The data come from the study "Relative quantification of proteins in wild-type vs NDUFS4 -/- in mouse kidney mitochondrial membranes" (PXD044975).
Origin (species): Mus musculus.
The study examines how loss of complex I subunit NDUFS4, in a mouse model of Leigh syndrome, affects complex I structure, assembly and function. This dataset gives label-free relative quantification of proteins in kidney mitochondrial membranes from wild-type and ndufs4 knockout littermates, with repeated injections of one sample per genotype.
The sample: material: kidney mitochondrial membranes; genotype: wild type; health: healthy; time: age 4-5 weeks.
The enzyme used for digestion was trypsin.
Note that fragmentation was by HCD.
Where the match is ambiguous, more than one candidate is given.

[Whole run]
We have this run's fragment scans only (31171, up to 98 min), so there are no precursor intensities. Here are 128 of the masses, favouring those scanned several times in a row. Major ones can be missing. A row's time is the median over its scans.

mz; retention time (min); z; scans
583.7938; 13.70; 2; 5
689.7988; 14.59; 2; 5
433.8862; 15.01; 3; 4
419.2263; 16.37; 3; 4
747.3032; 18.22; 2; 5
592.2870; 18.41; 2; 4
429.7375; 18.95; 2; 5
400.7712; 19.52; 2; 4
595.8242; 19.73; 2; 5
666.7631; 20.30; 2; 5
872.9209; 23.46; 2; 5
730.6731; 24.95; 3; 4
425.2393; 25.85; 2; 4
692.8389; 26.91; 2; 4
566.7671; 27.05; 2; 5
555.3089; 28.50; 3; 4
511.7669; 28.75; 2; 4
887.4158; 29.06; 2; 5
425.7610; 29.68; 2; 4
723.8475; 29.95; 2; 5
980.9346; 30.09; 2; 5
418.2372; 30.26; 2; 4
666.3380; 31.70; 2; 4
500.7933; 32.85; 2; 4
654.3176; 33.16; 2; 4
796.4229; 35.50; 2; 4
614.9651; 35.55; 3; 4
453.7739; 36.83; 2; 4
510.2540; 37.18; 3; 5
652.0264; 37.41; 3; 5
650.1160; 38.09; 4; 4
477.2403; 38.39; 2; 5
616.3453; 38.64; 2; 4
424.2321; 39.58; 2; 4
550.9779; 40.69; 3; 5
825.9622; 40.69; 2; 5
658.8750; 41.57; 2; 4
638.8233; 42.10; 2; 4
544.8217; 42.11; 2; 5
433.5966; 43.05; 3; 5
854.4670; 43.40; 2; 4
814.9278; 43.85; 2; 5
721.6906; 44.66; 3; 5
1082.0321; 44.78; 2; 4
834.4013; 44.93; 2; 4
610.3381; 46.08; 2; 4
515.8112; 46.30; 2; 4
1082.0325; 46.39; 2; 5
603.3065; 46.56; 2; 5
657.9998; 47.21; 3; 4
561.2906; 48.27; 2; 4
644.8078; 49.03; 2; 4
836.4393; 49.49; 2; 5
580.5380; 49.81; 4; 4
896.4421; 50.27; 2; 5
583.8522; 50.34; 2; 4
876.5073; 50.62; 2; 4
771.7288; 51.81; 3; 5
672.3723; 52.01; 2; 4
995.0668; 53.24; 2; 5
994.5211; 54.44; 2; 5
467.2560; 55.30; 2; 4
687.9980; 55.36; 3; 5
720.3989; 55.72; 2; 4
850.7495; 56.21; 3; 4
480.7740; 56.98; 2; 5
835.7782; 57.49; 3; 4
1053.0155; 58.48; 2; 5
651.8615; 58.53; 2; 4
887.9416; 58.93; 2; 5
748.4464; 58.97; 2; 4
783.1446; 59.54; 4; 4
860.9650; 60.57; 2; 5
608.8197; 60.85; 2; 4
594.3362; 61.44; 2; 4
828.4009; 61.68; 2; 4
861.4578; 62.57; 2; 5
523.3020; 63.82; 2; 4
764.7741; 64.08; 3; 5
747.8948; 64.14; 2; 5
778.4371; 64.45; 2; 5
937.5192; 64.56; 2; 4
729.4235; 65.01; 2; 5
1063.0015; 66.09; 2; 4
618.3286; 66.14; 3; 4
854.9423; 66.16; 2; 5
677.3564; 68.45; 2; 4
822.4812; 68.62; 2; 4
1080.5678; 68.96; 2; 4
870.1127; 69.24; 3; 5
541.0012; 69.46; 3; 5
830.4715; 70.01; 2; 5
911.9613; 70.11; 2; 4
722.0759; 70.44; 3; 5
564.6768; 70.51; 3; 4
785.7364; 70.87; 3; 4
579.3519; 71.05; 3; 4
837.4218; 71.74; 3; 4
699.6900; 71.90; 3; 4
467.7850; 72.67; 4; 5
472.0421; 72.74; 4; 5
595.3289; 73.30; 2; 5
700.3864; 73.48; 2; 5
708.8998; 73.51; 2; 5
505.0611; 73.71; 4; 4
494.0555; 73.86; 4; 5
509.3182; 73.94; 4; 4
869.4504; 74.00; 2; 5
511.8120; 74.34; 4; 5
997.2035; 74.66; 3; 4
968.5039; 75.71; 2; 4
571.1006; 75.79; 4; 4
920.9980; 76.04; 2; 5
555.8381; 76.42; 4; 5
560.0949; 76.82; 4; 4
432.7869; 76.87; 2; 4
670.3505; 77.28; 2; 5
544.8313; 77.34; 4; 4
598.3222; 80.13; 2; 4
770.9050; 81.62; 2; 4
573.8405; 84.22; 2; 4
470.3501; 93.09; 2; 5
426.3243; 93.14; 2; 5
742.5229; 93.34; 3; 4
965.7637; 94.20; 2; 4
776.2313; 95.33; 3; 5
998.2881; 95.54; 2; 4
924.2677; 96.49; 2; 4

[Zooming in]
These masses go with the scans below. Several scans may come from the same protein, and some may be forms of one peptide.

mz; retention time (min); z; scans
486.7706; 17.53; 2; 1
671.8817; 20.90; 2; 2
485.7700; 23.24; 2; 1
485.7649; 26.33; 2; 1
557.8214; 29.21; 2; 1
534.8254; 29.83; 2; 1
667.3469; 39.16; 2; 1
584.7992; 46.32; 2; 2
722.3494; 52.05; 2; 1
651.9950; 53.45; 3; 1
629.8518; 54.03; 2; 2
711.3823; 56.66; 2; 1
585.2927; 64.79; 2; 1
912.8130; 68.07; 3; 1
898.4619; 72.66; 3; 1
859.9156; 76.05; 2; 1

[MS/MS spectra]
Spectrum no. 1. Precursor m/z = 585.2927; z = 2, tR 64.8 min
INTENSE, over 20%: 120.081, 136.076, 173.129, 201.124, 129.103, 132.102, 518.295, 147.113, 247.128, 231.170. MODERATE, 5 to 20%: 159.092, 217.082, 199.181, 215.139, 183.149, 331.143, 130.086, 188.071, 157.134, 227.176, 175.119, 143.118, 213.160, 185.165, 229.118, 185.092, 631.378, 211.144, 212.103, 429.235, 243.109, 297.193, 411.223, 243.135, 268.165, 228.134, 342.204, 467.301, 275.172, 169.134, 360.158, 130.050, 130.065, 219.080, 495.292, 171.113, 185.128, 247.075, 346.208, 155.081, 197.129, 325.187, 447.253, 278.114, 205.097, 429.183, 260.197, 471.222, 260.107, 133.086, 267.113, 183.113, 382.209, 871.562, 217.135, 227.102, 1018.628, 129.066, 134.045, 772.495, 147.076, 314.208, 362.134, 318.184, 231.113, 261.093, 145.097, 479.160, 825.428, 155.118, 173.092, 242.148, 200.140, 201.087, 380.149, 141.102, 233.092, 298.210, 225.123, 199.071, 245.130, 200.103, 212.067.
Marked peaks: 132.102 = y1 +L, 231.170 = y2 +V, 201.124 = b2 +SL, 314.208 = b3 +I, 429.235 = b4 +D, 213.160 = y2-18, 342.204 = y3-18, 183.113 = b2-18, 411.223 = b4-18, 173.129 = a2, 360.158 = int(IDM), 362.134 = int(YSE-18), 380.149 = int(YSE), 136.076 = Imm-Y
Putative peptide: SLIDMYSEVL (99%)
From: Dynamin-like GTPase OPA1, mitochondrial (Opa1, P58281)

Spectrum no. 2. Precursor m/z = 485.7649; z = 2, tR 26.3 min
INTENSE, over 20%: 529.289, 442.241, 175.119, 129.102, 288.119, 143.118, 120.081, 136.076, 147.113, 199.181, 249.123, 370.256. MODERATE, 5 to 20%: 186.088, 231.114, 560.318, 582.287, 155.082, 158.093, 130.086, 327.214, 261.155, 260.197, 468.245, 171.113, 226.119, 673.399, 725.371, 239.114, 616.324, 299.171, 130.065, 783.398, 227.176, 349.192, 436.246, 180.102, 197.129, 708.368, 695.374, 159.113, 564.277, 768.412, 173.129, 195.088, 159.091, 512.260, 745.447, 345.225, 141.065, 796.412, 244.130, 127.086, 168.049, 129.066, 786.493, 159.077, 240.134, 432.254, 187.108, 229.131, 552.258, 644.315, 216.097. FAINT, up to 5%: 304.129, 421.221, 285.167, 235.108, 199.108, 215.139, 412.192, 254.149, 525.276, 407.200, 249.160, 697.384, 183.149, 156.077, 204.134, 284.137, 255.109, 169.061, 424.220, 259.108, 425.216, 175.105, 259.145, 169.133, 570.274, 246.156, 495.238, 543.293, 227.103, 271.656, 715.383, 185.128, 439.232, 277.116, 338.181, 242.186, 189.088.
Marked peaks: 175.119 = y1 +R, 246.156 = y2 +A, 529.289 = y4 +PW, 644.315 = y5 +D, 171.113 = b2 +GL, 327.214 = b3 +R, 442.241 = b4 +D, 725.371 = b6 +PW, 796.412 = b7 +A, 158.093 = y1-17, 229.131 = y2-17, 512.260 = y4-17, 425.216 = b4-17, 143.118 = a2, 768.412 = a7, 159.091 = Imm-W
Putative peptide: GLRDPWAR (98%)
From: NADH dehydrogenase [ubiquinone] 1 beta subcomplex subunit 3 (Ndufb3, Q9CQZ6)

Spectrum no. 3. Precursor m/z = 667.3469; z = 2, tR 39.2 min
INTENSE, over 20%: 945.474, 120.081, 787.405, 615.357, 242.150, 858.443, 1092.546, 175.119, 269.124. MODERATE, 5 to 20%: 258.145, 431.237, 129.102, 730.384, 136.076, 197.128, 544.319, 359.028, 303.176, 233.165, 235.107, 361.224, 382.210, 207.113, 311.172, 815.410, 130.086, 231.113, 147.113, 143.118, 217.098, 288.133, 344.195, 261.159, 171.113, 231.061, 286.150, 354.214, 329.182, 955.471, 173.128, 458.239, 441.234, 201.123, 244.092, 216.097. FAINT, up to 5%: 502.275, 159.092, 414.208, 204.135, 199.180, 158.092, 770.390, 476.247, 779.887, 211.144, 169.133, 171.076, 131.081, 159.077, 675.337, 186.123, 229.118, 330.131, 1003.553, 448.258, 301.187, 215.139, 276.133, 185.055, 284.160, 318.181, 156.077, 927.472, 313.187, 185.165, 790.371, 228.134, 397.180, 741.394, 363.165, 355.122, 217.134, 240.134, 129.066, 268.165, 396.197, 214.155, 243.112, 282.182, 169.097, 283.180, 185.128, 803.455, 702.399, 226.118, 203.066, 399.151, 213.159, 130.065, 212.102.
Marked peaks: 175.119 = y1 +R, 303.176 = y2 +Q, 431.237 = y3 +Q, 544.319 = y4 +L, 615.357 = y5 +A, 730.384 = y6 +D, 787.405 = y7 +G, 858.443 = y8 +A, 945.474 = y9 +S, 1092.546 = y10 +F, 129.066 = b2 +AG, 242.150 = b3 +L, 476.247 = b5 +FS, 790.371 = b9, 158.092 = y1-17, 286.150 = y2-17, 414.208 = y3-17, 927.472 = y9-18, 458.239 = b5-18, 214.155 = a3, 448.258 = a5, 131.081 = int(SA-28), 143.118 = int(GL-28), 159.077 = int(SA), 171.113 = int(GL), 185.128 = int(AL), 207.113 = int(FS-28), 216.097 = int(SAG), 217.098 = int(FS-18), 233.165 = int(LF-28), 235.107 = int(FS), 244.092 = int(AGD), 261.159 = int(LF), 313.187 = int(ALQ), 318.181 = int(GLF), 363.165 = int(FSAG), 120.081 = Imm-F
Putative peptide: AGLFSAGDALQQR (99%)
From: Mpv17-like protein (Mpv17l, Q99MS3)

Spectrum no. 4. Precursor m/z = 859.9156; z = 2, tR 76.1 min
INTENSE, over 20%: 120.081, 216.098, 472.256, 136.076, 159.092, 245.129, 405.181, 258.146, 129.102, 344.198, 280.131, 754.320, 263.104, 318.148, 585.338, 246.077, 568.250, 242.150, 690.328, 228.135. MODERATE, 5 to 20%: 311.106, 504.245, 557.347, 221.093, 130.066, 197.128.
Marked peaks: 280.131 = y2 +NF, 258.146 = b3 +SGL, 405.181 = b4 +M[+15.9949], 568.250 = b5 +Y, 754.320 = b6 +W, 263.104 = y2-17, 504.245 = b5-64, 690.328 = b6-64, 216.098 = int(TN), 228.135 = int(VQ), 242.150 = int(QL), 245.129 = int(PF), 311.106 = int(M[+15.9949]Y), 318.148 = int(GLM[+15.9949]), 344.198 = int(PFV), 472.256 = int(PFVQ), 120.081 = Imm-F, 136.076 = Imm-Y, 159.092 = Imm-W
Putative peptide: SGLM[+15.9949]YWPFVQLTNF (80%); alternatively other (20%)
From: Mpv17-like protein (Mpv17l, Q99MS3), if the peptide is right

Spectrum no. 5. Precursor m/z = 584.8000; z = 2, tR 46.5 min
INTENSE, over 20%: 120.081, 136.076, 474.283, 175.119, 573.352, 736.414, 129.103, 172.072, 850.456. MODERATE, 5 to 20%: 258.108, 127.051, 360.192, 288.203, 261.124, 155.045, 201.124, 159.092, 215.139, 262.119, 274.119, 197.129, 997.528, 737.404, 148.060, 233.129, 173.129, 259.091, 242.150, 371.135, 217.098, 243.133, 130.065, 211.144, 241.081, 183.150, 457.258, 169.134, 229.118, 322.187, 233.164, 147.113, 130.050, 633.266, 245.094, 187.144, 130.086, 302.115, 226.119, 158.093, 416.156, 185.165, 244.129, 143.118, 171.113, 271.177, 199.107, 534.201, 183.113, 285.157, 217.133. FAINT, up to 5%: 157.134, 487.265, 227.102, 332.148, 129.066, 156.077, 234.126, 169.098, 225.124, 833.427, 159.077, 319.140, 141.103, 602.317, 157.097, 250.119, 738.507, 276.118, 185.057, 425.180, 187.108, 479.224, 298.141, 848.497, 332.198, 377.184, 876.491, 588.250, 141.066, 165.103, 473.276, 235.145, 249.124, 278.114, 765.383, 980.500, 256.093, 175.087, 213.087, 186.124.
Marked peaks: 175.119 = y1 +R, 288.203 = y2 +L, 474.283 = y3 +W, 573.352 = y4 +V, 736.414 = y5 +Y, 850.456 = y6 +N, 997.528 = y7 +F, 172.072 = b2 +GN, 319.140 = b3 +F, 158.093 = y1-17, 271.177 = y2-17, 457.258 = y3-17, 833.427 = y6-17, 980.500 = y7-17, 155.045 = b2-17, 302.115 = b3-17, 416.156 = b4-17, 250.119 = int(NY-28), 262.119 = int(NF), 278.114 = int(NY), 377.184 = int(NYV), 425.180 = int(FNY), 120.081 = Imm-F, 136.076 = Imm-Y, 159.092 = Imm-W
Putative peptide: GNFNYVWLR (99%)
From: Mpv17-like protein (Mpv17l, Q99MS3)

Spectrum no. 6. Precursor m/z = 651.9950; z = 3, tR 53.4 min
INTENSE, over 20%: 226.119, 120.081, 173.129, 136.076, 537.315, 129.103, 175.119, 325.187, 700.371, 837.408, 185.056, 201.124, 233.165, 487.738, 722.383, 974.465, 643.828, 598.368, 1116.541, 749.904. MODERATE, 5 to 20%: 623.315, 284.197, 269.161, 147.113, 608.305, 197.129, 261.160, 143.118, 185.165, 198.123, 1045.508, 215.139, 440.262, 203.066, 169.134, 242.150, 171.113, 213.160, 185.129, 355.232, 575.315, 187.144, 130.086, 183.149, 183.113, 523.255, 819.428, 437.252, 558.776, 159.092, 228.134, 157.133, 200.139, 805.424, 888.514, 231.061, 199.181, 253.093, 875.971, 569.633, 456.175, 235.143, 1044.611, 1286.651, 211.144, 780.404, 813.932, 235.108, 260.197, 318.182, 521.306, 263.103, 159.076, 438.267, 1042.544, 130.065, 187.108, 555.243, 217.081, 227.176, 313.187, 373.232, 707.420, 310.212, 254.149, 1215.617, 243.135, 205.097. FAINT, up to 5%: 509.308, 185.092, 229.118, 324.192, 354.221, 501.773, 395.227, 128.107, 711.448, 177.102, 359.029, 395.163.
Marked peaks: 175.119 = y1 +R, 437.252 = y3 +YV, 623.315 = y5 +GE, 722.383 = y6 +V, 837.408 = y7 +D, 974.465 = y8 +H, 487.738 = y8^2, 1045.508 = y9 +A, 523.255 = y9^2, 1116.541 = y10 +A, 558.776 = y10^2, 1215.617 = y11 +V, 608.305 = y11^2, 1286.651 = y12 +A, 643.828 = y12^2, 700.371 = y13^2 +L, 749.904 = y14^2 +V, 813.932 = y15^2 +Q, 231.061 = b2 +DD, 456.175 = b4 +PQ, 555.243 = b5 +V, 805.424 = y15-17^2, 203.066 = a2, 242.150 = int(AVA), 284.197 = int(VLA), 313.187 = int(AVAA), 325.187 = int(PQV), 355.232 = int(LAVA), 509.308 = int(PQVLA), 136.076 = Imm-Y
Putative peptide: DDPQVLAVAAHDVGEYVR (99%)
From: V-type proton ATPase subunit H (Atp6v1h, Q8BVE3)

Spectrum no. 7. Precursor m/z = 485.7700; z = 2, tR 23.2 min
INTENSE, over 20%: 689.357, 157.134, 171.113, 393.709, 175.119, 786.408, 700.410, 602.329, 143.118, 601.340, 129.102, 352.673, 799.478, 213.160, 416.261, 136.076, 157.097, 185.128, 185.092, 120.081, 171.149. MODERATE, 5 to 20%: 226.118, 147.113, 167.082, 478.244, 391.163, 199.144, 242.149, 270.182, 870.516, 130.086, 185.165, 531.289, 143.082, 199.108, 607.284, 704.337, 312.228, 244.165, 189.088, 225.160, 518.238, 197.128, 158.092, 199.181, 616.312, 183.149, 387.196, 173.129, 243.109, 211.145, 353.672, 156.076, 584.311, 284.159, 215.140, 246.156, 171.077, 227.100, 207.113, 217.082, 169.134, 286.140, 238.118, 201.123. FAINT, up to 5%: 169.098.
Marked peaks: 175.119 = y1 +R, 416.261 = y3 +QI, 531.289 = y4 +D, 602.329 = y5 +A, 689.357 = y6 +S, 786.408 = y7 +P, 393.709 = y7^2, 185.128 = b2 +AI, 158.092 = y1-17, 584.311 = y5-18, 157.134 = a2
Putative peptide: AIPSADQIR (99%)
From: Protein ERGIC-53 (Lman1, Q9D0F3)

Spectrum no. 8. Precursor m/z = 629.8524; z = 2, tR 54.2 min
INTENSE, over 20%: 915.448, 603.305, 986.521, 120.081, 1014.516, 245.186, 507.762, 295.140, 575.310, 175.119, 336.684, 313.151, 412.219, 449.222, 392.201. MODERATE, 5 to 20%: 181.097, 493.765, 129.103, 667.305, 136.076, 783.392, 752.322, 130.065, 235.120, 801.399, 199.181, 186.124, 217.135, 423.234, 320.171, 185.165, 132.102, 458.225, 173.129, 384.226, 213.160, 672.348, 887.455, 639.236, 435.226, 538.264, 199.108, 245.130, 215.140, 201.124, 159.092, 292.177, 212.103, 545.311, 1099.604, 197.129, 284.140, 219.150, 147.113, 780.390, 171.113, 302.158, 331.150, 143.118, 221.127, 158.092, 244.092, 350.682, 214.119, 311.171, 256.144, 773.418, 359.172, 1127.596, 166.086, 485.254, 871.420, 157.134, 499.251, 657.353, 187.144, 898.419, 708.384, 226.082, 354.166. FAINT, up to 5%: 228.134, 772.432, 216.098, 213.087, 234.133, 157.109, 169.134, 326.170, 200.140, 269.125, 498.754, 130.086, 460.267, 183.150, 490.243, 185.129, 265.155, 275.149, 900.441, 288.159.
Marked peaks: 132.102 = y1 +L, 245.186 = y2 +L, 320.171 = b2 +RY, 603.305 = b4 +PW, 350.682 = b5^2 +P, 801.399 = b6 +T, 915.448 = b7 +N, 458.225 = b7^2, 1014.516 = b8 +V, 507.762 = b8^2, 1127.596 = b9 +L, 302.158 = b2-18, 783.392 = b6-18, 392.201 = b6-18^2, 898.419 = b7-17, 449.222 = b7-18^2, 498.754 = b8-18^2, 499.251 = b8-17^2, 292.177 = a2, 575.310 = a4, 887.455 = a7, 986.521 = a8, 1099.604 = a9, 295.140 = int(PTN-18), 313.151 = int(PTN), 412.219 = int(PTNV), 136.076 = Imm-Y, 159.092 = Imm-W
Putative peptide: RYPWPTNVLL (99%)
From: Mpv17-like protein (Mpv17l, Q99MS3)

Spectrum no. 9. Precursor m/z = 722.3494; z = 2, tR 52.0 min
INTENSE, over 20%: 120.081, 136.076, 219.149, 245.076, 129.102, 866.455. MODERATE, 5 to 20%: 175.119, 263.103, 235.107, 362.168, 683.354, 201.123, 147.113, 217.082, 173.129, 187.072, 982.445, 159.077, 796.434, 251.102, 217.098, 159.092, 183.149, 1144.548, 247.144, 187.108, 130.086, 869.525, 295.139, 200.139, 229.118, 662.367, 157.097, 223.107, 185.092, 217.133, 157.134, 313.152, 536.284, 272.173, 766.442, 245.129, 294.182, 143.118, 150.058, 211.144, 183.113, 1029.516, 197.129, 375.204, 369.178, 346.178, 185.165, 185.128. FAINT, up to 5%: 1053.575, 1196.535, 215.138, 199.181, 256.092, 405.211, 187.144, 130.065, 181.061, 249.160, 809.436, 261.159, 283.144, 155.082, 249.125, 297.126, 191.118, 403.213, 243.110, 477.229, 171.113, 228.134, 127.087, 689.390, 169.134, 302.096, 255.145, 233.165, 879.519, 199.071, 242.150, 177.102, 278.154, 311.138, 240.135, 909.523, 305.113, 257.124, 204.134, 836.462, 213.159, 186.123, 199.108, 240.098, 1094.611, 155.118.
Marked peaks: 147.113 = y1 +K, 204.134 = y2 +G, 477.229 = y5 +DSA, 689.390 = y7 +LV, 836.462 = y8 +F, 245.076 = b2 +DE, 129.102 = y1-18, 130.086 = y1-17, 186.123 = y2-18, 187.108 = y2-17, 217.082 = a2, 120.081 = Imm-F, 136.076 = Imm-Y
Putative peptide: DELSYFLVDSAGK (35%); alternatively FVDVWTYEMPR at M+1 (10%); alternatively other (55%)
The fragments do not clearly separate these candidates.
From: Phosphatidylinositol-3-phosphatase SAC1 (Sacm1l, Q9EP69), if the peptide is right

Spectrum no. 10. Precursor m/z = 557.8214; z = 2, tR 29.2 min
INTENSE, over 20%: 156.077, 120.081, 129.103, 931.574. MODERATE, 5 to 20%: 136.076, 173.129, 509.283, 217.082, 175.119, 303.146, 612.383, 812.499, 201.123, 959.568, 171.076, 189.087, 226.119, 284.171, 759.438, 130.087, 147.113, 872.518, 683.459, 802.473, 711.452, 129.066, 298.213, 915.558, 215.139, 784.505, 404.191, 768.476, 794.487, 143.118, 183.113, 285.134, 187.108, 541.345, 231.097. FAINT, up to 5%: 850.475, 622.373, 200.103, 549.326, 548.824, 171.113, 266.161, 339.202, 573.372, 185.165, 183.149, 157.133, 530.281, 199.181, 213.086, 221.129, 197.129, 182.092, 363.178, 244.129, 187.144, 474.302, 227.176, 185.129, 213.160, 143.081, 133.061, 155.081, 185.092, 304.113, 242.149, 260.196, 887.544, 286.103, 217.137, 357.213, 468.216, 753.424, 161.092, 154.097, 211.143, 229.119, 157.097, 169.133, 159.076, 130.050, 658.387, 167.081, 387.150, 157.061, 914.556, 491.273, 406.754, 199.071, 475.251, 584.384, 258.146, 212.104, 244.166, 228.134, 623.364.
Marked peaks: 156.077 = y1 +H, 303.146 = y2 +F, 404.191 = y3 +T, 541.345 = b5, 612.383 = b6 +A, 711.452 = b7 +V, 812.499 = b8 +T, 406.754 = b8^2, 959.568 = b9 +F, 285.134 = y2-18, 794.487 = b8-18, 683.459 = a7, 784.505 = a8, 931.574 = a9, 357.213 = int(ATLA), 120.081 = Imm-F
Putative peptide: RVATLAVTFH (98%)
From: Mpv17-like protein (Mpv17l, Q99MS3)

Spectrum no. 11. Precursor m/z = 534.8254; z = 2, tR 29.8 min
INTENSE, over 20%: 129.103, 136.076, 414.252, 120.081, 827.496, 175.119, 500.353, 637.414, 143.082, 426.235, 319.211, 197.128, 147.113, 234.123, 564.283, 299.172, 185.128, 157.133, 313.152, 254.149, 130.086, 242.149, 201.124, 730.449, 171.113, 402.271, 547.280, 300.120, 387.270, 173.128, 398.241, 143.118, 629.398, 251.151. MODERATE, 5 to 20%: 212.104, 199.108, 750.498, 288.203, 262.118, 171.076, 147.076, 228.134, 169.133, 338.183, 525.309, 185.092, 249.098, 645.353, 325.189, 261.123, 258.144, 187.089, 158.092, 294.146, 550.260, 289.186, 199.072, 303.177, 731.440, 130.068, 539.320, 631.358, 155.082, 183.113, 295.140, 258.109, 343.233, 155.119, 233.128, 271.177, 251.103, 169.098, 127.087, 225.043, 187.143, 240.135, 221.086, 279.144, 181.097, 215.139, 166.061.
Marked peaks: 147.113 = y1 +K, 289.186 = y3 +AA, 402.271 = y4 +I, 629.398 = y6 +NI, 730.449 = y7 +T, 827.496 = y8 +P, 414.252 = y8^2, 143.082 = b2 +AA, 242.149 = b3 +V, 129.103 = y1-18, 130.086 = y1-17, 201.124 = y2-17, 271.177 = y3-18, 295.140 = int(PTN-18), 313.152 = int(PTN), 426.235 = int(PTNI), 539.320 = int(PTNII)
Putative peptide: AAVPTNIIAAK (99%)
From: V-type proton ATPase subunit H (Atp6v1h, Q8BVE3)

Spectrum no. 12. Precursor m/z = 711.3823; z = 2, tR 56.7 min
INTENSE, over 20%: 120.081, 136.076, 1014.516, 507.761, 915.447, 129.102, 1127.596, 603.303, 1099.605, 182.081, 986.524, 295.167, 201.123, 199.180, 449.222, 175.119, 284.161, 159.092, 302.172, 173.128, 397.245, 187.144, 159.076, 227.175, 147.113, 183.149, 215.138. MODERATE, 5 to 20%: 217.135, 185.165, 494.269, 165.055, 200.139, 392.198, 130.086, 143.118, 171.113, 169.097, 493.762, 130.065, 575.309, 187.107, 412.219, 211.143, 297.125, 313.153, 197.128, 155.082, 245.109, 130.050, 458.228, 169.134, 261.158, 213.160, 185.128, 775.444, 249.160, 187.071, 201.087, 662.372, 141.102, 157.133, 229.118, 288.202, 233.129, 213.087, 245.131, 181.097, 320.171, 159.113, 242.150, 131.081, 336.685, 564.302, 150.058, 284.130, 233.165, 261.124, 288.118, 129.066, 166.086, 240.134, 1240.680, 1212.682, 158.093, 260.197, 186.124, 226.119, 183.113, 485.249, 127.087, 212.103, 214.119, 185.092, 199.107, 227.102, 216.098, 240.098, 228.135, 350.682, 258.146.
Relative to scan 8, this peptide measures about 163.06 Da heavier. The peaks in common include scan 8's b2, b4, b5^2, b7, b7^2, b8, b8^2 and b9. Shifted by that mass: scan 8's y1 to 295.167 (y2 here).
Marked peaks: 182.081 = y1 +Y, 295.167 = y2 +L, 320.171 = b2 +RY, 603.303 = b4 +PW, 350.682 = b5^2 +P, 915.447 = b7 +TN, 458.228 = b7^2, 1014.516 = b8 +V, 507.761 = b8^2, 1127.596 = b9 +L, 564.302 = b9^2, 1240.680 = b10 +L, 392.198 = b6-18^2, 449.222 = b7-18^2, 575.309 = a4, 986.524 = a8, 1099.605 = a9, 1212.682 = a10, 313.153 = int(PTN), 412.219 = int(PTNV), 136.076 = Imm-Y, 159.092 = Imm-W
Putative peptide: RYPWPTNVLLY (99%)
From: Mpv17-like protein (Mpv17l, Q99MS3)

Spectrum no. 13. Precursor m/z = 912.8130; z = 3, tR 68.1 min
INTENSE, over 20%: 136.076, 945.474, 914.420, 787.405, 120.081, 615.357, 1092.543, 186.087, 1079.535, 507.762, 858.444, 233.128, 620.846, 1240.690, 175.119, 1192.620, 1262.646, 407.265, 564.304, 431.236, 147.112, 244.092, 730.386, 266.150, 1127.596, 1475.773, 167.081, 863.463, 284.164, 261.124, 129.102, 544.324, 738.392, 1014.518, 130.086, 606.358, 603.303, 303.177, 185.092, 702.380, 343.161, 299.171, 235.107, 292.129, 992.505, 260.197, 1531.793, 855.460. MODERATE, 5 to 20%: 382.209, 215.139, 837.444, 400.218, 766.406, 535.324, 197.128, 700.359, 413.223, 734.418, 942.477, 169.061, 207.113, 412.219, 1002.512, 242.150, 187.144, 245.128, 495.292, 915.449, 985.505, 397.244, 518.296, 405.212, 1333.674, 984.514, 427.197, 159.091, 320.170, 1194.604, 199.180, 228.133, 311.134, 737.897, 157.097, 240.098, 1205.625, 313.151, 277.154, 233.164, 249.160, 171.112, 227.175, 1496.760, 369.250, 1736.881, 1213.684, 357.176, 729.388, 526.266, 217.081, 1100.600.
Against scan 12, this peptide measures about 1314.67 Da heavier. Shared peaks include that scan's b2, b4, b7, b8, b8^2, b9, b9^2 and b10. Moved by the same mass: that scan's y1 to 1496.760 (y14 here).
Marked peaks: 175.119 = y1 +R, 303.177 = y2 +Q, 431.236 = y3 +Q, 544.324 = y4 +L, 615.357 = y5 +A, 730.386 = y6 +D, 787.405 = y7 +G, 858.444 = y8 +A, 945.474 = y9 +S, 1092.543 = y10 +F, 1205.625 = y11 +L, 1262.646 = y12 +G, 1333.674 = y13 +A, 1496.760 = y14 +Y, 320.170 = b2 +RY, 603.303 = b4 +PW, 700.359 = b5 +P, 915.449 = b7 +TN, 1014.518 = b8 +V, 507.762 = b8^2, 1127.596 = b9 +L, 564.304 = b9^2, 1240.690 = b10 +L, 620.846 = b10^2, 702.380 = b11^2 +Y, 737.897 = b12^2 +A, 1531.793 = b13 +G, 766.406 = b13^2, 413.223 = y3-18, 729.388 = b12-17^2, 171.112 = int(GL), 199.180 = int(LL-28), 207.113 = int(YA-28), 227.175 = int(LL), 233.128 = int(YP-28), 235.107 = int(YA), 242.150 = int(LQ), 244.092 = int(AGD), 249.160 = int(LY-28), 261.124 = int(YP), 277.154 = int(LY), 292.129 = int(YAG), 313.151 = int(PTN), 357.176 = int(GDAL), 405.212 = int(LYAG), 412.219 = int(PTNV), 120.081 = Imm-F, 136.076 = Imm-Y, 159.091 = Imm-W
Putative peptide: RYPWPTNVLLYAGLFSAGDALQQR (99%)
From: Mpv17-like protein (Mpv17l, Q99MS3)
Probable co-eluting peptide: GQLTIDQVFPYPSVLSEEQAQFLK [z=3] - 147.112 = y1, 186.087 = b2, 260.197 = y2, 299.171 = b3, 400.218 = b4, 407.265 = y3, 535.324 = y4, 606.358 = y5, 734.418 = y6, 855.460 = b8, 863.463 = y7, 992.505 = y8, 1079.535 = y9, 1192.620 = y10, 1475.773 = y13

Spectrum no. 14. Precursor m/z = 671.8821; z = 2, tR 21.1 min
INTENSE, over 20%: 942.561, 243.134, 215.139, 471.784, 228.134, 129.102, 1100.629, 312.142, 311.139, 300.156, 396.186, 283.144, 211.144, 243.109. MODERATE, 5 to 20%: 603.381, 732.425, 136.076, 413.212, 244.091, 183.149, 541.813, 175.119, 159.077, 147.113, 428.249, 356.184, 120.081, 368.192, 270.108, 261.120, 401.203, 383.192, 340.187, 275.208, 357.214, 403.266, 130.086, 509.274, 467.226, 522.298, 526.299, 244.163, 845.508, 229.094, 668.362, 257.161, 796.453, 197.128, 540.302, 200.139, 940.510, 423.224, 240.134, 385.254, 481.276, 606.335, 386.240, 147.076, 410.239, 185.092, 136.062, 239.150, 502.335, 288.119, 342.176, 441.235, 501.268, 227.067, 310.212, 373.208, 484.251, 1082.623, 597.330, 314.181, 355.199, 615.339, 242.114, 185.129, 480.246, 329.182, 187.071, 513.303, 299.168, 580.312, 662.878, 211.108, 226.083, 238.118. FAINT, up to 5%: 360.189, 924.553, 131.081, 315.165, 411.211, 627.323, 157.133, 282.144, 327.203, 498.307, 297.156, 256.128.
Marked peaks: 147.113 = y1 +K, 275.208 = y2 +K, 403.266 = y3 +Q, 502.335 = y4 +V, 603.381 = y5 +T, 732.425 = y6 +E, 845.508 = y7 +L, 942.561 = y8 +P, 471.784 = y8^2, 1100.629 = y10 +GT, 615.339 = y11^2 +E, 243.134 = b2 +IE, 300.156 = b3 +G, 401.203 = b4 +T, 129.102 = y1-18, 130.086 = y1-17, 385.254 = y3-18, 386.240 = y3-17, 924.553 = y8-18, 513.303 = y9-18^2, 1082.623 = y10-18, 541.813 = y10-18^2, 606.335 = y11-18^2, 282.144 = b3-18, 383.192 = b4-18, 480.246 = b5-18, 215.139 = a2, 373.208 = a4, 662.878 = parent-18^2, 131.081 = int(GT-28), 159.077 = int(GT), 183.149 = int(PL-28), 187.071 = int(EG), 200.139 = int(VQ-28), 211.144 = int(PL), 228.134 = int(VQ), 238.118 = int(GTP-18), 256.128 = int(GTP), 257.161 = int(QK), 270.108 = int(EGT-18), 288.119 = int(EGT), 329.182 = int(TVQ), 340.187 = int(PLE), 441.235 = int(TPLE), 540.302 = int(PLETV), 668.362 = int(PLETVQ)
Putative peptide: IEGTPLETVQKK (99%)
From: NADH dehydrogenase [ubiquinone] 1 beta subcomplex subunit 3 (Ndufb3, Q9CQZ6)

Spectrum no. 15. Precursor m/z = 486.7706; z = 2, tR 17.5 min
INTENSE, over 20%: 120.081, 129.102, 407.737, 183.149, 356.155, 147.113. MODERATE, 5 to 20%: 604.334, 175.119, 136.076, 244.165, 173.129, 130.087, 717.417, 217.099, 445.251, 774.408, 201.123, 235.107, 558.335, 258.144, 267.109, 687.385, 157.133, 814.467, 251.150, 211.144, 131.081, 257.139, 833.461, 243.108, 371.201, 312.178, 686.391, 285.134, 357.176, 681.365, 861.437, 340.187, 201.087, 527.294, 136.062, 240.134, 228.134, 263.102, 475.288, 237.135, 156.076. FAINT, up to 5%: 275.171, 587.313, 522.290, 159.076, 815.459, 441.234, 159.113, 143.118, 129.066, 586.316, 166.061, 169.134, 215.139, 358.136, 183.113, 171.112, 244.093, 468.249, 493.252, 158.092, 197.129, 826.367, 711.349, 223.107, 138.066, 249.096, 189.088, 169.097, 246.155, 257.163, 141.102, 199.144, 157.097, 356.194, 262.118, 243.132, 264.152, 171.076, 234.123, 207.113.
Marked peaks: 147.113 = y1 +K, 275.171 = y2 +Q, 475.288 = y4 +TV, 604.334 = y5 +E, 717.417 = y6 +L, 814.467 = y7 +P, 407.737 = y7^2, 159.076 = b2 +GT, 129.102 = y1-18, 130.087 = y1-17, 257.163 = y2-18, 258.144 = y2-17, 586.316 = y5-18, 131.081 = a2, 228.134 = a3
Putative peptide: GTPLETVQK (99%)
From: NADH dehydrogenase [ubiquinone] 1 beta subcomplex subunit 3 (Ndufb3, Q9CQZ6)

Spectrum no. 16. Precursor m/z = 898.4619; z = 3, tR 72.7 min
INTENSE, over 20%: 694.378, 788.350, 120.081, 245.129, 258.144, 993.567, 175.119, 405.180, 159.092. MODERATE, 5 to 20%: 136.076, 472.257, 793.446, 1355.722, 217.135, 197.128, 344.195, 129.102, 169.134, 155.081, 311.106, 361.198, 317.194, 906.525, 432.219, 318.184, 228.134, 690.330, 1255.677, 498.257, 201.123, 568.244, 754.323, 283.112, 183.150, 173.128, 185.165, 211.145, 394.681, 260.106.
Marked peaks: 175.119 = y1 +R, 361.198 = y2 +W, 498.257 = y3 +H, 694.378 = y5 +PV, 793.446 = y6 +V, 906.525 = y7 +L, 993.567 = y8 +S, 1355.722 = y11 +TNF, 258.144 = b3 +SGL, 405.180 = b4 +M[+15.9949], 568.244 = b5 +Y, 754.323 = b6 +W, 169.134 = int(VP-28), 173.128 = int(SL-28), 197.128 = int(VP), 201.123 = int(SL), 217.135 = int(PF-28), 228.134 = int(VQ), 245.129 = int(PF), 283.112 = int(M[+15.9949]Y-28), 311.106 = int(M[+15.9949]Y), 344.195 = int(PFV), 472.257 = int(PFVQ), 120.081 = Imm-F, 136.076 = Imm-Y, 159.092 = Imm-W
Putative peptide: SGLM[+15.9949]YWPFVQLTNFSLVPVHWR (99%)
From: Mpv17-like protein (Mpv17l, Q99MS3)

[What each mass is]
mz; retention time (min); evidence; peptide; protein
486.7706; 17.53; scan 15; GTPLETVQK; Ndufb3
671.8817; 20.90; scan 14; IEGTPLETVQKK; Ndufb3
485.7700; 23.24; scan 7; AIPSADQIR; Lman1
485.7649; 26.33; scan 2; GLRDPWAR; Ndufb3
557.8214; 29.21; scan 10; RVATLAVTFH; Mpv17l
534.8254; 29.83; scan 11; AAVPTNIIAAK; Atp6v1h
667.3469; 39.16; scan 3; AGLFSAGDALQQR; Mpv17l
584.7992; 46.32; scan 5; GNFNYVWLR; Mpv17l
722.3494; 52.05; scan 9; DELSYFLVDSAGK (only a guess); Sacm1l, if the peptide is right
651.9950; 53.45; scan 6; DDPQVLAVAAHDVGEYVR; Atp6v1h
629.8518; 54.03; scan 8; RYPWPTNVLL; Mpv17l
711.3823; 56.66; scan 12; RYPWPTNVLLY; Mpv17l
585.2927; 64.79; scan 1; SLIDMYSEVL; Opa1
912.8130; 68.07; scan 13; RYPWPTNVLLYAGLFSAGDALQQR; Mpv17l
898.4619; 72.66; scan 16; SGLM[+15.9949]YWPFVQLTNFSLVPVHWR; Mpv17l
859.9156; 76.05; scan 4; SGLM[+15.9949]YWPFVQLTNF (uncertain); Mpv17l, if the peptide is right

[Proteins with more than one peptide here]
- Scans 2, 14 and 15: 3 peptides of NADH dehydrogenase [ubiquinone] 1 beta subcomplex subunit 3 (Ndufb3, Q9CQZ6). These scans cover residues 30-41 and 46-53 of its 104 residues.
- Scans 3, 5, 8, 10, 12, 13 and 16: 7 peptides of Mpv17-like protein (Mpv17l, Q99MS3). These scans cover residues 14-37, 50-68 and 128-149 of its 194 residues. Scan 4 may belong here too.
- Scans 6 and 11: 2 peptides of V-type proton ATPase subunit H (Atp6v1h, Q8BVE3). These scans cover residues 12-22 and 402-419 of its 483 residues.